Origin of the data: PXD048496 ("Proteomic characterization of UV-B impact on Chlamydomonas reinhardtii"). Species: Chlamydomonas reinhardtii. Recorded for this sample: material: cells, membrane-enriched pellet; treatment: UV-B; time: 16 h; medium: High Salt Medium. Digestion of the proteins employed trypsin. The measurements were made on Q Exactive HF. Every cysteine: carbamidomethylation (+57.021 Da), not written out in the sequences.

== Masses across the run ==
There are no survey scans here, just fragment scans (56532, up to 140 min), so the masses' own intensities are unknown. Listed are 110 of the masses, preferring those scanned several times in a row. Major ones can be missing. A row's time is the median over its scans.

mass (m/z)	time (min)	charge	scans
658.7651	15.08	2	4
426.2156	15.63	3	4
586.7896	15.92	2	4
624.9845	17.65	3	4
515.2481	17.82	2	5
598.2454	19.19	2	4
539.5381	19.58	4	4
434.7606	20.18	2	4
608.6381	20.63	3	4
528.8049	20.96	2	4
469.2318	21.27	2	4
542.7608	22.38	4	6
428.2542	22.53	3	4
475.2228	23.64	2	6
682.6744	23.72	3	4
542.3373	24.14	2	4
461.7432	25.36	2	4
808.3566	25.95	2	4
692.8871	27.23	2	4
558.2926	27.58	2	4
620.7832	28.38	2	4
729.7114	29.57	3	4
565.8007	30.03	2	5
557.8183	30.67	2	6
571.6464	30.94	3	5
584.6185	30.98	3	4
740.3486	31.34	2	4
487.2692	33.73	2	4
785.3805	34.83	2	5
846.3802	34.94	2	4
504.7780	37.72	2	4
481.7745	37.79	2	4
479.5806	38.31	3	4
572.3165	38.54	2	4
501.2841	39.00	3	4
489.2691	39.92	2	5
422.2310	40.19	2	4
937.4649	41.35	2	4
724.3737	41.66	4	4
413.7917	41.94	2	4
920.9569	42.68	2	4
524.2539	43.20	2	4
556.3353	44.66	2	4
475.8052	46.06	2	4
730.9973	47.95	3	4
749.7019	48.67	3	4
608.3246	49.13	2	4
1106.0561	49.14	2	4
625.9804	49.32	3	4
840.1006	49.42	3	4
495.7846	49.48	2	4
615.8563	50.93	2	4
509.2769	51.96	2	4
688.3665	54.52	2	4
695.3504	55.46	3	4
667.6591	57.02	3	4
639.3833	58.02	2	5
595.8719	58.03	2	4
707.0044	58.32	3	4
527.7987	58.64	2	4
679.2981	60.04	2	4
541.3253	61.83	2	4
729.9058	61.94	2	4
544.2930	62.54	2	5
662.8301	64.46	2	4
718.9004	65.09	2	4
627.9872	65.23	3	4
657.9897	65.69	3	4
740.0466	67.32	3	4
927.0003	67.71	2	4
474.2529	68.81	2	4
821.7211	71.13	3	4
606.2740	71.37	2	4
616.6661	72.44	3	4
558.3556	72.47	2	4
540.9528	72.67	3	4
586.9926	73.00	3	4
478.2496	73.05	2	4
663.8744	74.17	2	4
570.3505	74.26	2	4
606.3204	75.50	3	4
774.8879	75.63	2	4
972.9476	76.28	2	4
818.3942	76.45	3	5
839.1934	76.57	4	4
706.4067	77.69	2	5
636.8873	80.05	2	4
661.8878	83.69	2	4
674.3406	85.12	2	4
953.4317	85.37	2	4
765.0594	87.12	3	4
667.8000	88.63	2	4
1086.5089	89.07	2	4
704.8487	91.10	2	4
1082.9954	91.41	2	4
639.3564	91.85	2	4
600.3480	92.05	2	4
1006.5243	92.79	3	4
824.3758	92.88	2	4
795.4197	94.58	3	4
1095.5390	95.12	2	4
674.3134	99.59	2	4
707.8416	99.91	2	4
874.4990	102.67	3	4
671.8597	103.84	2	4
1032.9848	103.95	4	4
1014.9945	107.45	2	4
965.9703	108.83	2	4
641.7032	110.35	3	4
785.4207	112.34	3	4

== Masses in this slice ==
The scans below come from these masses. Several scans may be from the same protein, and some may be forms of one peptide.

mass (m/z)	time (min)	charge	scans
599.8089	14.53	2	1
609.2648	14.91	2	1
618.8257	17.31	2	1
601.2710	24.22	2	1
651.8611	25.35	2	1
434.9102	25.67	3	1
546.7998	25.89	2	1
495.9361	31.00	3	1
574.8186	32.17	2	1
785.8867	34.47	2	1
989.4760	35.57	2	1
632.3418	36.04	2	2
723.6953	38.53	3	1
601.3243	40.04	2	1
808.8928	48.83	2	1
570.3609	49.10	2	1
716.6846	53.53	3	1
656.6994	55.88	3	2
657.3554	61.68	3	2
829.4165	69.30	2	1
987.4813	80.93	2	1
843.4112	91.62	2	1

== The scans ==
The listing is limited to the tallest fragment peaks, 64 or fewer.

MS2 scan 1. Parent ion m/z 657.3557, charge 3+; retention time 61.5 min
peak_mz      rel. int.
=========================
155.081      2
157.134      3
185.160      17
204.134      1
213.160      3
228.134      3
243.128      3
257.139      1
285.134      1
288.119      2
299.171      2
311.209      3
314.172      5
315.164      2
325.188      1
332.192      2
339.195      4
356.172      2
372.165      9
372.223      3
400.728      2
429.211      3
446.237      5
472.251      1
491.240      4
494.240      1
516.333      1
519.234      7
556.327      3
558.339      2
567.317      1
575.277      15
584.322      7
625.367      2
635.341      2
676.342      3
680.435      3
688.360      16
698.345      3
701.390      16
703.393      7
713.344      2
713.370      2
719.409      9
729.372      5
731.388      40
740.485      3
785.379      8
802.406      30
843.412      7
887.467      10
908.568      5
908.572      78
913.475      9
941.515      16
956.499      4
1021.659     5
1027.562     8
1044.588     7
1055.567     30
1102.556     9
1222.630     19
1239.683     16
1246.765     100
Ions assigned: 204.134 y2+ | 213.160 b2+ | 315.164 y3-NH3+ | 325.188 int(PIN) | 332.192 y3+ | 356.172 int(AHF) | 372.165 int(YAH) | 429.211 y4-NH3+ | 446.237 y4+ | 519.234 int(YAHF) | 556.327 a5+ | 575.277 y5+ | 584.322 b5+ | 688.360 y6+ | 703.393 a6+ | 713.370 b6-H2O+ | 731.388 b6+ | 785.379 y7-NH3+ | 802.406 y7+ | 941.515 b8+ | 1055.567 b9+ | 1222.630 y11-NH3+ | 1239.683 y11+
Possible identities:
#1 LVYAHFPININIENQGK (confidence 99%)
Protein: Large ribosomal subunit protein uL6 alpha-beta domain-containing protein (CHLRE_12g494050v5, A8JDP4)
Further peaks fit a co-eluting peptide: ALEVQALPGALPAQLVRPK, 3+, precursor 657.73. Ions: 314.172 b3+ | 908.568 y8+ | 1021.659 y9+ | 1246.765 y12+

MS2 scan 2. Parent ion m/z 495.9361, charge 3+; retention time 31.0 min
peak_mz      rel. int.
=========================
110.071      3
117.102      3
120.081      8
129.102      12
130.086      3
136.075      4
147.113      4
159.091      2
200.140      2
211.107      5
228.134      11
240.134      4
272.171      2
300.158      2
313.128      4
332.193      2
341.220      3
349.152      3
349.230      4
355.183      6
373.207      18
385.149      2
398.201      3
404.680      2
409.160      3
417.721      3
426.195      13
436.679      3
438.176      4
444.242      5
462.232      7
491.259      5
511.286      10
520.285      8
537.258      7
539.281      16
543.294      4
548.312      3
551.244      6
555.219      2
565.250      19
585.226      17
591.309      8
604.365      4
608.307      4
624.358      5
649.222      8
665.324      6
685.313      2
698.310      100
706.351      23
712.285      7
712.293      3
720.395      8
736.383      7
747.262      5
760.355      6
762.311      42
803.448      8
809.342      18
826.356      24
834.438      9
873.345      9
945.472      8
Ions assigned: 120.081 imm(F) | 129.102 y1-H2O+ | 130.086 y1-NH3+ | 147.113 y1+ | 240.134 b2+ | 373.207 y3+ | 398.201 a4+ | 417.721 y7++ | 426.195 b4+ | 444.242 y4+ | 462.232 int(KDFA) | 511.286 a5+ | 539.281 b5+ | 591.309 y5+ | 706.351 y6+ | 834.438 y7+
Possible identities:
#1 (-17.03)-QKDAIIKDFAPEK (confidence 99%)
Protein: peptidylprolyl isomerase (CHLRE_03g189800v5, A8IRU6)

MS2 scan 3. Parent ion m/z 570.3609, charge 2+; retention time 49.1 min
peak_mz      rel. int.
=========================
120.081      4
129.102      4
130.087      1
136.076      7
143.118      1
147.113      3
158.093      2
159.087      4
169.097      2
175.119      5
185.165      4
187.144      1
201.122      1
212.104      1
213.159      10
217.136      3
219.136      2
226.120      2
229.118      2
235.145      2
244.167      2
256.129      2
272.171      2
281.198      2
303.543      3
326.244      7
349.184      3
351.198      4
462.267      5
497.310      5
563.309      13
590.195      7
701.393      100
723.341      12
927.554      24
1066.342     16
Ions assigned: 158.093 y1-NH3+ | 169.097 int(PA) | 175.119 y1+ | 185.165 a2+ | 201.122 int(SL) | 213.159 b2+ | 256.129 int(PAS) | 326.244 b3+ | 351.198 y7++ | 701.393 y7+ | 927.554 y9+
Possible identities:
#1 LVLIPASSLAR (confidence 90%)
Protein: Glyoxysomal processing protease, glyoxysomal (CHLRE_12g548200v5, A0A2K3D6D8)

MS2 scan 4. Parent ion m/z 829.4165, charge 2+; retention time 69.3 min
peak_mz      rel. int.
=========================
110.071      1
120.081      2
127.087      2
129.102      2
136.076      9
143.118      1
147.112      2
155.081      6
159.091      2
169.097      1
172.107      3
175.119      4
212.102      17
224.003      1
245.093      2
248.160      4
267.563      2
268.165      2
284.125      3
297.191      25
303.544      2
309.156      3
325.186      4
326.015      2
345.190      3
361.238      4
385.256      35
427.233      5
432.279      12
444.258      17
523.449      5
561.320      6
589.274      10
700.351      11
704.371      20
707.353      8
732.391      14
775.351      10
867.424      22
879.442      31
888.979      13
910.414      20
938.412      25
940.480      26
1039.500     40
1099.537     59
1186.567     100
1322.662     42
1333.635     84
Ions assigned: 120.081 imm(F) | 127.087 a2+ | 129.102 y1-H2O+ | 136.076 imm(Y) | 147.112 y1+ | 155.081 b2+ | 212.102 b3+ | 248.160 y2+ | 268.165 int(PGL) | 297.191 a4+ | 325.186 b4+ | 361.238 y3+ | 432.279 y4+ | 561.320 y5+ | 732.391 y7+ | 879.442 y8+ | 1099.537 y10+ | 1186.567 y11+ | 1333.635 y12+
Possible identities:
#1 GPGLFSGYFGNEALTK (confidence 99%)
Protein: Long-chain-fatty-acid--CoA ligase (CHLRE_03g182050v5, A8JH58)

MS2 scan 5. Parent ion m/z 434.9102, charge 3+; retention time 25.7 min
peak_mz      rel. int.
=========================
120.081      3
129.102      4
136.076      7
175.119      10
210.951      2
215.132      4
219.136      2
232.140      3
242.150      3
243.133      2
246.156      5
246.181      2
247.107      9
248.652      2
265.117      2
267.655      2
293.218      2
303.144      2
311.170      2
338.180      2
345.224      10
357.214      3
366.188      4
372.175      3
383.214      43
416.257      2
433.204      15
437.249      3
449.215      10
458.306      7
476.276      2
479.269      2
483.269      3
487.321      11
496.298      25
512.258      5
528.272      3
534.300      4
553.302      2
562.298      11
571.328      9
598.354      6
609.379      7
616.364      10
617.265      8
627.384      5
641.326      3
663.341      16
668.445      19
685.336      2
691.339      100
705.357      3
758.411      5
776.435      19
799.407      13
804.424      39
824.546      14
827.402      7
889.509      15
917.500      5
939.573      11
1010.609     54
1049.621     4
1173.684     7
Ions assigned: 136.076 imm(Y) | 175.119 y1+ | 232.140 y2+ | 265.117 a2+ | 345.224 y3+ | 458.306 y4+ | 617.265 b5-H2O+ | 668.445 y6+ | 824.546 y7+ | 827.402 b7-H2O+ | 939.573 y8+ | 1010.609 y9+
Possible identities:
#1 EYADRPLLLGR (confidence 99%)
Protein: peptidylprolyl isomerase (CHLRE_03g189800v5, A8IRU6)
Further peaks fit a co-eluting peptide: YRELELIHAR, 3+, precursor 433.91. Ions: 246.156 y2+ | 383.214 y3+ | 449.215 b3+ | 496.298 y4+ | 562.298 b4+ | 609.379 y5+ | 691.339 b5+ | 804.424 b6+

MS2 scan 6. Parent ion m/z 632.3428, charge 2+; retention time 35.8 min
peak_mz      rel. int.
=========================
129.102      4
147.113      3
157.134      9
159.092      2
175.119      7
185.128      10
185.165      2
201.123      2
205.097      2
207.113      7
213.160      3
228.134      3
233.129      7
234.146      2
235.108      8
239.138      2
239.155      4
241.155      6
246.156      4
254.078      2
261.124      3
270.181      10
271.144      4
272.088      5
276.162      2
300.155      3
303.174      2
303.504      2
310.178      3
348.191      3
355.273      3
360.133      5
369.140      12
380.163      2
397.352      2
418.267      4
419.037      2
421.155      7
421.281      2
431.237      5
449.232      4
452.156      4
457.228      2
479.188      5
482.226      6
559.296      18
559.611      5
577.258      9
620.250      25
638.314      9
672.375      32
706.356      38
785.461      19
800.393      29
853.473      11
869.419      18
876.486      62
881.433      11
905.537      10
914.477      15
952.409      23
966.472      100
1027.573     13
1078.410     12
Ions assigned: 129.102 y1-H2O+ | 147.113 y1+ | 157.134 a2+ | 185.128 b2+ | 234.146 y2+ | 360.133 int(CQA) | 418.267 y4+ | 421.155 int(PYC) | 620.250 int(PYCQA) | 706.356 y6+ | 869.419 y7+ | 966.472 y8+
Possible identities:
#1 AILPYCQALSK (confidence 99%)
Protein: Glucose-6-phosphate isomerase (CHLRE_03g175400v5, A8IE23)

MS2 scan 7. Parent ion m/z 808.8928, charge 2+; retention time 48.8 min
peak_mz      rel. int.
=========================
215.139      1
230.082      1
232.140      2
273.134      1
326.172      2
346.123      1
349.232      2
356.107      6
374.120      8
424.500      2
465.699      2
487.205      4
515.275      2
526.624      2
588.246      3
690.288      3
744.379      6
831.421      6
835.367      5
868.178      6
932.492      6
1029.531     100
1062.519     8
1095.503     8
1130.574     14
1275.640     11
Ions assigned: 215.139 int(LT) | 232.140 y2+ | 346.123 a3+ | 356.107 b3-H2O+ | 374.120 b3+ | 487.205 b4+ | 515.275 y10++ | 588.246 b5+ | 831.421 y8+ | 932.492 y9+ | 1029.531 y10+ | 1130.574 y11+
Possible identities:
#1 (+27.99)-ESELTPTGSNLLDGR (confidence 35%)
Protein: peptidylprolyl isomerase (CHLRE_03g189800v5, A8IRU6), if the peptide is right

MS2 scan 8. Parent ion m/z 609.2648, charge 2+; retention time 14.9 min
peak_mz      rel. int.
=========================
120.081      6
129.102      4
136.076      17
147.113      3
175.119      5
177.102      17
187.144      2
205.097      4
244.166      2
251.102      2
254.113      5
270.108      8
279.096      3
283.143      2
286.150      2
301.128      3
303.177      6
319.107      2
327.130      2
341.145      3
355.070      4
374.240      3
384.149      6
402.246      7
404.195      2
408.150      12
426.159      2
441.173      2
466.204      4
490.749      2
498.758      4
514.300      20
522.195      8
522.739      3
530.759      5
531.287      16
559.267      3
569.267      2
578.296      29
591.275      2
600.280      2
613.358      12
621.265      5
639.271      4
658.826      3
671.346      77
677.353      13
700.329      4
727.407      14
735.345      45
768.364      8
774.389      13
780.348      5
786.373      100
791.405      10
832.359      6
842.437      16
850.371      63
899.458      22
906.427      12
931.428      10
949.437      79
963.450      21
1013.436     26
Ions assigned: 120.081 imm(F) | 136.076 imm(Y) | 175.119 y1+ | 177.102 a2+ | 205.097 b2+ | 286.150 y2-NH3+ | 303.177 y2+ | 402.246 y3+ | 522.195 b5-H2O+ | 531.287 y4+ | 671.346 y6-CH4SO+ | 735.345 y6+ | 786.373 y7-CH4SO+ | 832.359 y7-H2O+ | 850.371 y7+ | 949.437 y8-CH4SO+ | 1013.436 y8+
Possible identities:
#1 GFYDGM(+15.99)EVQR (confidence 99%)
Protein: peptidylprolyl isomerase (CHLRE_03g189800v5, A8IRU6)

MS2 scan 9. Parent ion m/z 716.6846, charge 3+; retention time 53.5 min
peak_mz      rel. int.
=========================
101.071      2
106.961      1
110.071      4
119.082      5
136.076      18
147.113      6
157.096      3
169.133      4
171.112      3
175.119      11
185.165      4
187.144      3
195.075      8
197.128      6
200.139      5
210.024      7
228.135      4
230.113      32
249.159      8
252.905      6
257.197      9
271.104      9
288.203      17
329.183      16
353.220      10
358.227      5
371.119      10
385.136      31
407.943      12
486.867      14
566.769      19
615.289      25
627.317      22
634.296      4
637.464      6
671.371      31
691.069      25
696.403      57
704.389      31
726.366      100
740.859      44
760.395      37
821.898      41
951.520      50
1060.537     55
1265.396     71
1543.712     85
Ions assigned: 101.071 imm(Q) | 110.071 imm(H) | 136.076 imm(Y) | 175.119 y1+ | 230.113 b2+ | 288.203 y2+ | 329.183 b3+ | 696.403 y6-CH4SO+ | 760.395 y6+ | 1543.712 y13+
Possible identities:
#1 TQVLYPEGHDTFPIDM(+15.99)LR (confidence 45%)
Protein: Glucose-6-phosphate isomerase (CHLRE_03g175400v5, A8IE23), if the peptide is right

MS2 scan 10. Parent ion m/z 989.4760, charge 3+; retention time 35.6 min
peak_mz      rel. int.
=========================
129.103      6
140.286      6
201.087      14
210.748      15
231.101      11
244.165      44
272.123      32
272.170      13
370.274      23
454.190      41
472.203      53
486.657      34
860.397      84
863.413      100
Ions assigned: 129.103 y1-H2O+ | 201.087 b2+ | 244.165 y2+ | 272.123 b3+ | 454.190 b5-H2O+ | 472.203 b5+ | 863.413 y9+
Possible identities:
#1 EAAEAVPVKPAAGDLCTIM(+15.99)YTSGTTGDPK (confidence 60%)
Protein: Long-chain-fatty-acid--CoA ligase (CHLRE_03g182050v5, A8JH58), if the peptide is right

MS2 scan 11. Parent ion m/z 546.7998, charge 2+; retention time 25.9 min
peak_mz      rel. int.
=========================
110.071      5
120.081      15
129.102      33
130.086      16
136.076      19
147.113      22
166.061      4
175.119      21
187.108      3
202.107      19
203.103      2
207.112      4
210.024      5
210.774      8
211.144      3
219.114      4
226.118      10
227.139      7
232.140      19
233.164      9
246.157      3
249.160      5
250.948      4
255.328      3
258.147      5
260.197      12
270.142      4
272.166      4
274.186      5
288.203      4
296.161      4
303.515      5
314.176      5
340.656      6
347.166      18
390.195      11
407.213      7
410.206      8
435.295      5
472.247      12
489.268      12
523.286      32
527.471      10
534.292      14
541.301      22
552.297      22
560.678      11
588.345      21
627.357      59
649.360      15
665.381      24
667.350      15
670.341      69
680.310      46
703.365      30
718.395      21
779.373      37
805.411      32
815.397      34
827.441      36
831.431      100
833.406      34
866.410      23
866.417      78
Ions assigned: 129.102 y1-H2O+ | 130.086 y1-NH3+ | 136.076 imm(Y) | 147.113 y1+ | 260.197 y2+ | 410.206 b4-H2O+ | 523.286 b5-H2O+ | 534.292 y4-H2O+ | 541.301 b5+ | 552.297 y4+ | 665.381 y5+ | 670.341 b6+ | 805.411 a7+ | 815.397 b7-H2O+ | 833.406 b7+
Possible identities:
#1 (+27.99)-VGDKIEYIK (confidence 90%)
Protein: peptidylprolyl isomerase (CHLRE_03g189800v5, A8IRU6)

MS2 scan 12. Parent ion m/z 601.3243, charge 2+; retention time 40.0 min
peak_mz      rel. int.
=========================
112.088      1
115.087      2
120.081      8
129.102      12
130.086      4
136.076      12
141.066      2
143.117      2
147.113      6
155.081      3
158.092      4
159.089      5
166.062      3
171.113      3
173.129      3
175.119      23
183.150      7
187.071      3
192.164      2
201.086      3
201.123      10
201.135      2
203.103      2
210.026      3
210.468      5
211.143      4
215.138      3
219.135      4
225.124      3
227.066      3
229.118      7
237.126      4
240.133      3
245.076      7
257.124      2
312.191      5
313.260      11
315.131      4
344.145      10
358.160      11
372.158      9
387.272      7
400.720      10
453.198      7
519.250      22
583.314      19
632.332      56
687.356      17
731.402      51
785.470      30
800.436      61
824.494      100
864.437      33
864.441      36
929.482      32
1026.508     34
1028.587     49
Ions assigned: 112.088 imm(R-NH3) | 158.092 y1-NH3+ | 175.119 y1+ | 227.066 b2-H2O+ | 245.076 b2+ | 358.160 b3+ | 519.250 y5+ | 632.332 y6+ | 731.402 y7+
Possible identities:
#1 EDLLVIGTADR (confidence 99%)
Protein: Uncharacterized protein (CHLRE_06g278097v5, A8J980)

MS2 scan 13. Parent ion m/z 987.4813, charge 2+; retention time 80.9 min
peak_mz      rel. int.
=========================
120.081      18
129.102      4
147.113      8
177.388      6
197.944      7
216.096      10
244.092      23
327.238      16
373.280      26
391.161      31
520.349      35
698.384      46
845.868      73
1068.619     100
Ions assigned: 120.081 imm(F) | 129.102 y1-H2O+ | 147.113 y1+ | 216.096 a2+ | 244.092 b2+ | 373.280 y3+ | 391.161 b3+ | 520.349 y4+
Possible identities:
#1 NEFENNSASSQVFFLLK (confidence 90%)
Protein: peptidylprolyl isomerase (CHLRE_03g189800v5, A8IRU6)

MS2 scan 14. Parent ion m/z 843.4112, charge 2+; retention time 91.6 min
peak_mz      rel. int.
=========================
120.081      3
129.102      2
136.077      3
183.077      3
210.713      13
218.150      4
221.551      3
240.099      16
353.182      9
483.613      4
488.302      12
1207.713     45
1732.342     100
Ions assigned: 120.081 imm(F) | 129.102 y1-H2O+ | 136.077 imm(Y) | 183.077 b2+ | 240.099 b3+ | 353.182 b4+
Possible identities:
#1 (+27.99)-GPGLFSGYFGNEALTK (confidence 40%)
Protein: Long-chain-fatty-acid--CoA ligase (CHLRE_03g182050v5, A8JH58), if the peptide is right

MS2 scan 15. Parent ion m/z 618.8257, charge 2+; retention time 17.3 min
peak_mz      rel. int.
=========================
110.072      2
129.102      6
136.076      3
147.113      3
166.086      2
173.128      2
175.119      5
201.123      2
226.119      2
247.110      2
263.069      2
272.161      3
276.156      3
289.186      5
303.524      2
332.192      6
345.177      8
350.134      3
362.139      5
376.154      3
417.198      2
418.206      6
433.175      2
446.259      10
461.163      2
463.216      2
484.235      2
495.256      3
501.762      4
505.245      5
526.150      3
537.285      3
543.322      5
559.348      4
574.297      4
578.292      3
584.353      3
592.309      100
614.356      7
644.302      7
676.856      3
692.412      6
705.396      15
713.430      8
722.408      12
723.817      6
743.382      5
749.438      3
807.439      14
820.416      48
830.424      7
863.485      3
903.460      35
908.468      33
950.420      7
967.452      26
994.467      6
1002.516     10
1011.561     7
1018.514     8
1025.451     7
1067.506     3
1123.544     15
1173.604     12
Ions assigned: 129.102 y1-H2O+ | 136.076 imm(Y) | 147.113 y1+ | 173.128 a2+ | 201.123 b2+ | 276.156 y2+ | 350.134 int(GEY) | 446.259 y4+ | 463.216 int(GEYI) | 559.348 y5+ | 722.408 y6+ | 908.468 y8+ | 1018.514 y9-H2O+ | 1123.544 y10+
Possible identities:
#1 LSQGEYIAVEK (confidence 99%)
Protein: Long-chain-fatty-acid--CoA ligase (CHLRE_03g182050v5, A8JH58)
Further peaks fit a co-eluting peptide: TAVM(+15.99)DIPYGGAK, 2+, precursor 619.81. Ions: 272.161 b3+ | 332.192 y4+ | 495.256 y5+ | 592.309 y6+ | 705.396 y7+ | 820.416 y8+ | 967.452 y9+

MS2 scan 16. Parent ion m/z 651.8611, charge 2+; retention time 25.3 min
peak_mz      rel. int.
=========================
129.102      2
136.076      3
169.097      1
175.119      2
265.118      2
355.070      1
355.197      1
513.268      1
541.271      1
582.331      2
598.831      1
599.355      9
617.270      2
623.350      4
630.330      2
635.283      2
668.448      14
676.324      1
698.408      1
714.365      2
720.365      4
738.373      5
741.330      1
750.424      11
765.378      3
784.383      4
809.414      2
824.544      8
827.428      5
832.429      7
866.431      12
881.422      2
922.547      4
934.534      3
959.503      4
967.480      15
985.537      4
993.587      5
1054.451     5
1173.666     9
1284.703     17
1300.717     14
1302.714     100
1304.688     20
The same neutral mass as scan 5, in a different charge state and at about the same time. Recurring here: scan 5's y1+, y6+ and y7+.
Ions assigned: 136.076 imm(Y) | 175.119 y1+ | 265.118 a2+ | 617.270 b5-H2O+ | 635.283 b5+ | 668.448 y6+ | 824.544 y7+ | 922.547 y8-NH3+ | 993.587 y9-NH3+ | 1173.666 y10+ | 1302.714 prec+
Possible identities:
#1 EYADRPLLLGR (confidence 90%)
Protein: peptidylprolyl isomerase (CHLRE_03g189800v5, A8IRU6)

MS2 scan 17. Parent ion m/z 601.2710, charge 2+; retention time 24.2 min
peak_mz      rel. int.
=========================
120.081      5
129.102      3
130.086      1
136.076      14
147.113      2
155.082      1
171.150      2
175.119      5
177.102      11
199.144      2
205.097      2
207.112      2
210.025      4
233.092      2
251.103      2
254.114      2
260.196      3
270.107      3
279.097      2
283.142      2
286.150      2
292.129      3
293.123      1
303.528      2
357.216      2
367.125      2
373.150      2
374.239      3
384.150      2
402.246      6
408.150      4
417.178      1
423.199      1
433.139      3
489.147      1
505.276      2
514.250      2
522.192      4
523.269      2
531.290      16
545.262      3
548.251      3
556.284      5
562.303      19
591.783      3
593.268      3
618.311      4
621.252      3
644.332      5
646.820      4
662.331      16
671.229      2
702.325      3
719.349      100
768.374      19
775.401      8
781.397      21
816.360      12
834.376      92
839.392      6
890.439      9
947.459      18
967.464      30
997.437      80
Relative to scan 8, the neutral mass is about 15.99 Da lighter. Shared peaks include that scan's b2+, y1+, y3+ and y4+. Moved by the same mass: scan 8's y6+ to 719.349, y7+ to 834.376, y8+ to 997.437.
Ions assigned: 120.081 imm(F) | 136.076 imm(Y) | 175.119 y1+ | 177.102 a2+ | 205.097 b2+ | 251.103 int(YD-CO) | 279.097 int(YD) | 286.150 y2-NH3+ | 402.246 y3+ | 417.178 int(GMEV) | 433.139 int(DGME) | 522.192 b5-H2O+ | 531.290 y4+ | 662.331 y5+ | 702.325 y6-NH3+ | 719.349 y6+ | 816.360 y7-H2O+ | 834.376 y7+ | 997.437 y8+
Possible identities:
#1 GFYDGMEVQR (confidence 99%)
Protein: peptidylprolyl isomerase (CHLRE_03g189800v5, A8IRU6)

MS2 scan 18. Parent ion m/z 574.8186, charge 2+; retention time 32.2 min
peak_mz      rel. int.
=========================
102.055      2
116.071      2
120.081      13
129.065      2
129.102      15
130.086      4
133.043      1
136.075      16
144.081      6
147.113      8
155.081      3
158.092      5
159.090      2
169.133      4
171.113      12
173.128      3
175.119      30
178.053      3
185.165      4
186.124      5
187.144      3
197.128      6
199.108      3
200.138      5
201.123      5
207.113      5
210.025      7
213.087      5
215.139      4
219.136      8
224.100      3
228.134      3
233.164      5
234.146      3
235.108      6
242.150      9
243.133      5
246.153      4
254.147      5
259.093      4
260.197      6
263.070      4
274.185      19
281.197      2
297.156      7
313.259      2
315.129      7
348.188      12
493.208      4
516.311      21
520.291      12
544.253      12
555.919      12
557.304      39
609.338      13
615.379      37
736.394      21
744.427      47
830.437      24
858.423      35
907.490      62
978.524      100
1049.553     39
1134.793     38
Ions assigned: 102.055 imm(E) | 136.075 imm(Y) | 158.092 y1-NH3+ | 171.113 b2+ | 175.119 y1+ | 207.113 int(AY-CO) | 235.108 int(AY) | 242.150 b3+ | 516.311 y4+ | 615.379 y5+ | 744.427 y6+ | 907.490 y7+ | 978.524 y8+ | 1049.553 y9+
Possible identities:
#1 VAAYEVEVLR (confidence 99%)
Protein: NADPH--hemoprotein reductase (CHLRE_01g039350v5, A0A2K3E7B7)

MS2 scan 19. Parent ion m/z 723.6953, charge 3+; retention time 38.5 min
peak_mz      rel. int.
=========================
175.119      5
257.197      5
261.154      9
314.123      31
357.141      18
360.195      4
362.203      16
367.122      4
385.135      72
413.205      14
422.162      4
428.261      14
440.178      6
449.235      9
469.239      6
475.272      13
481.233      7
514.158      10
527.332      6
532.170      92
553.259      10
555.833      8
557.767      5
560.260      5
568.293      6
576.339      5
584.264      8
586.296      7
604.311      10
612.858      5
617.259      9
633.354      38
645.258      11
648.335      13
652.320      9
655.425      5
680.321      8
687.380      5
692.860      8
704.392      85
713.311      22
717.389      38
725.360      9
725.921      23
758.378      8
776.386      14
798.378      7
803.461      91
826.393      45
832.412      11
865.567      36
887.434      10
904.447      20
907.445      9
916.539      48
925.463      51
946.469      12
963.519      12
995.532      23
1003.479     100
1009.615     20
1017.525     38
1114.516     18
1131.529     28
Ions assigned: 175.119 y1+ | 469.239 b5+ | 557.767 y10-NH3++ | 584.264 b6+ | 586.296 y5-H2O+ | 604.311 y5+ | 713.311 b7+ | 717.389 y6+ | 826.393 b8+ | 832.412 y7+ | 907.445 b9-H2O+ | 925.463 b9+ | 946.469 y8+ | 1003.479 y9+ | 1114.516 y10-NH3+ | 1131.529 y10+
Possible identities:
#1 SD(-18.01)GVKDELVLQGNDLENVSR (confidence 50%)
#2 SDGVKD(-18.01)ELVLQGNDLENVSR (confidence 20%)
#3 S(-18.01)DGVKDELVLQGNDLENVSR (confidence 15%)
Protein: Large ribosomal subunit protein uL6 alpha-beta domain-containing protein (CHLRE_12g494050v5, A8JDP4)

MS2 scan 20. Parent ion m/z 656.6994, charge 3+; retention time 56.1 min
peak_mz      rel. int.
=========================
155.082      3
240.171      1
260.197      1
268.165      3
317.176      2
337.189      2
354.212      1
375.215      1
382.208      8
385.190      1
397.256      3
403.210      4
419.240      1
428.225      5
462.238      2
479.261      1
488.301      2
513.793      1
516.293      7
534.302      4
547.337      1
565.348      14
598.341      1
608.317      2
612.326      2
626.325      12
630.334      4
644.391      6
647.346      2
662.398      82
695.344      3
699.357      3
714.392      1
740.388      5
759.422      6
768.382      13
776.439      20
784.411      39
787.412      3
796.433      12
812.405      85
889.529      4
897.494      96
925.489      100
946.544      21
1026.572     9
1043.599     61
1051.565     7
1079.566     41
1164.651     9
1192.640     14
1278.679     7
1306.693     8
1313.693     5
Ions assigned: no ion series assigned
Possible identities: none found

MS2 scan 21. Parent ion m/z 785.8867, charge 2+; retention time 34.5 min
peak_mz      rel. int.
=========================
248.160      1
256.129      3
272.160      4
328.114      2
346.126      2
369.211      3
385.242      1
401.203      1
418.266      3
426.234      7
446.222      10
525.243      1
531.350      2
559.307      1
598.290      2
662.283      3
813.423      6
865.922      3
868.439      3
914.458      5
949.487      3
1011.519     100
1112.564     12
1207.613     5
Ions assigned: 256.129 int(PTG) | 328.114 b3-H2O+ | 346.126 b3+ | 813.423 y8+ | 914.458 y9+ | 1011.519 y10+ | 1112.564 y11+
Possible identities:
#1 ESELTPTGSNLLD(-18.01)GR (confidence 30%)
#2 ESELTPTGS(-18.01)NLLDGR (confidence 10%)
Protein: peptidylprolyl isomerase (CHLRE_03g189800v5, A8IRU6), if the peptide is right

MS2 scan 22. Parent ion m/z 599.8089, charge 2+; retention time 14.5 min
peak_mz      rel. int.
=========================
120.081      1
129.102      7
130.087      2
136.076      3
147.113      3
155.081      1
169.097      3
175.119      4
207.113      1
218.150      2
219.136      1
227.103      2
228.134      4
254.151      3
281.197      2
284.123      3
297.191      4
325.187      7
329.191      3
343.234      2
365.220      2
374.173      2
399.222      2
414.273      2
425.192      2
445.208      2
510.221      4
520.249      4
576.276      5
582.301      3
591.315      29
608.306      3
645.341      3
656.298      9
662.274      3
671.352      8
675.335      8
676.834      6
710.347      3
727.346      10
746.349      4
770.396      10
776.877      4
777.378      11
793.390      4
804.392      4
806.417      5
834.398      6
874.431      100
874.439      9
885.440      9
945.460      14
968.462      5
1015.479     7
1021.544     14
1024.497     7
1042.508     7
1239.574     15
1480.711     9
Ions assigned: 120.081 imm(F) | 129.102 a1+ | 130.087 y1-NH3+ | 147.113 y1+ | 155.081 int(PG) | 169.097 int(PA) | 218.150 y2+ | 227.103 int(EP) | 254.151 b2+ | 284.123 int(PGE) | 297.191 a3+ | 325.187 b3+ | 365.220 y3+ | 374.173 int(PEF) | 445.208 int(PEFA) | 510.221 int(PGEPE) | 591.315 y5+ | 608.306 b6+ | 777.378 y7+ | 834.398 b8+ | 874.431 y8+ | 945.460 y9+ | 1024.497 y10-H2O+ | 1042.508 y10+
Possible identities:
#1 K(+27.99)PAPGEPEFAK (confidence 50%)
#2 (+27.99)-KPAPGEPEFAK (confidence 35%)
Protein: Biotin carboxyl carrier protein of acetyl-CoA carboxylase (CHLRE_17g715250v5, A8JDA7)

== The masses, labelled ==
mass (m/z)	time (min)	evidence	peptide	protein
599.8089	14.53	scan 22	K(+27.99)PAPGEPEFAK (site uncertain)	Biotin carboxyl carrier protein of acetyl-CoA carboxylase (A8JDA7)
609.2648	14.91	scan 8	GFYDGM(+15.99)EVQR	peptidylprolyl isomerase (A8IRU6)
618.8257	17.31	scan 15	LSQGEYIAVEK	Long-chain-fatty-acid--CoA ligase (A8JH58)
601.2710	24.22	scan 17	GFYDGMEVQR	peptidylprolyl isomerase (A8IRU6)
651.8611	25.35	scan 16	EYADRPLLLGR	peptidylprolyl isomerase (A8IRU6)
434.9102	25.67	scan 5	EYADRPLLLGR	peptidylprolyl isomerase (A8IRU6)
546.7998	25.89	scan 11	(+27.99)-VGDKIEYIK	peptidylprolyl isomerase (A8IRU6)
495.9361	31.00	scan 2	(-17.03)-QKDAIIKDFAPEK	peptidylprolyl isomerase (A8IRU6)
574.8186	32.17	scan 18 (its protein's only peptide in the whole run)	VAAYEVEVLR	NADPH--hemoprotein reductase (A0A2K3E7B7) (rests on one peptide)
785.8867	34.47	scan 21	ESELTPTGSNLLD(-18.01)GR (only a guess)	peptidylprolyl isomerase (A8IRU6), if the peptide is right
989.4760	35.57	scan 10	EAAEAVPVKPAAGDLCTIM(+15.99)YTSGTTGDPK (uncertain)	Long-chain-fatty-acid--CoA ligase (A8JH58), if the peptide is right
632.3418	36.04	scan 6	AILPYCQALSK	Glucose-6-phosphate isomerase (A8IE23)
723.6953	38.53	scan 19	SD(-18.01)GVKDELVLQGNDLENVSR (site uncertain)	Large ribosomal subunit protein uL6 alpha-beta domain-containing protein (A8JDP4)
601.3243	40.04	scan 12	EDLLVIGTADR	Uncharacterized protein (A8J980)
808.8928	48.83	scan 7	(+27.99)-ESELTPTGSNLLDGR (only a guess)	peptidylprolyl isomerase (A8IRU6), if the peptide is right
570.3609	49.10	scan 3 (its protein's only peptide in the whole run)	LVLIPASSLAR	Glyoxysomal processing protease, glyoxysomal (A0A2K3D6D8) (rests on one peptide)
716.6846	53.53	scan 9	TQVLYPEGHDTFPIDM(+15.99)LR (only a guess)	Glucose-6-phosphate isomerase (A8IE23), if the peptide is right
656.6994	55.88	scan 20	unassigned	-
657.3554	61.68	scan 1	LVYAHFPININIENQGK	Large ribosomal subunit protein uL6 alpha-beta domain-containing protein (A8JDP4)
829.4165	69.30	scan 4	GPGLFSGYFGNEALTK	Long-chain-fatty-acid--CoA ligase (A8JH58)
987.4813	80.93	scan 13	NEFENNSASSQVFFLLK	peptidylprolyl isomerase (A8IRU6)
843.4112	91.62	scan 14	(+27.99)-GPGLFSGYFGNEALTK (only a guess)	Long-chain-fatty-acid--CoA ligase (A8JH58), if the peptide is right

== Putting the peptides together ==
- Scans 1 and 19: 2 peptides of Large ribosomal subunit protein uL6 alpha-beta domain-containing protein (CHLRE_12g494050v5, A8JDP4). These scans cover residues 95-111 and 138-157 of its 191 residues.
- Scans 2, 5, 8, 11, 13, 16 and 17: 5 peptides of peptidylprolyl isomerase (CHLRE_03g189800v5, A8IRU6). These scans cover residues 137-149, 208-218, 262-271, 343-359 and 393-401 of its 413 residues. Scans 7 and 21 may belong here too.
- Scans 4 and 15: 2 peptides of Long-chain-fatty-acid--CoA ligase (CHLRE_03g182050v5, A8JH58). These scans cover residues 467-482 and 517-527 of its 667 residues. Scans 10 and 14 may belong here too.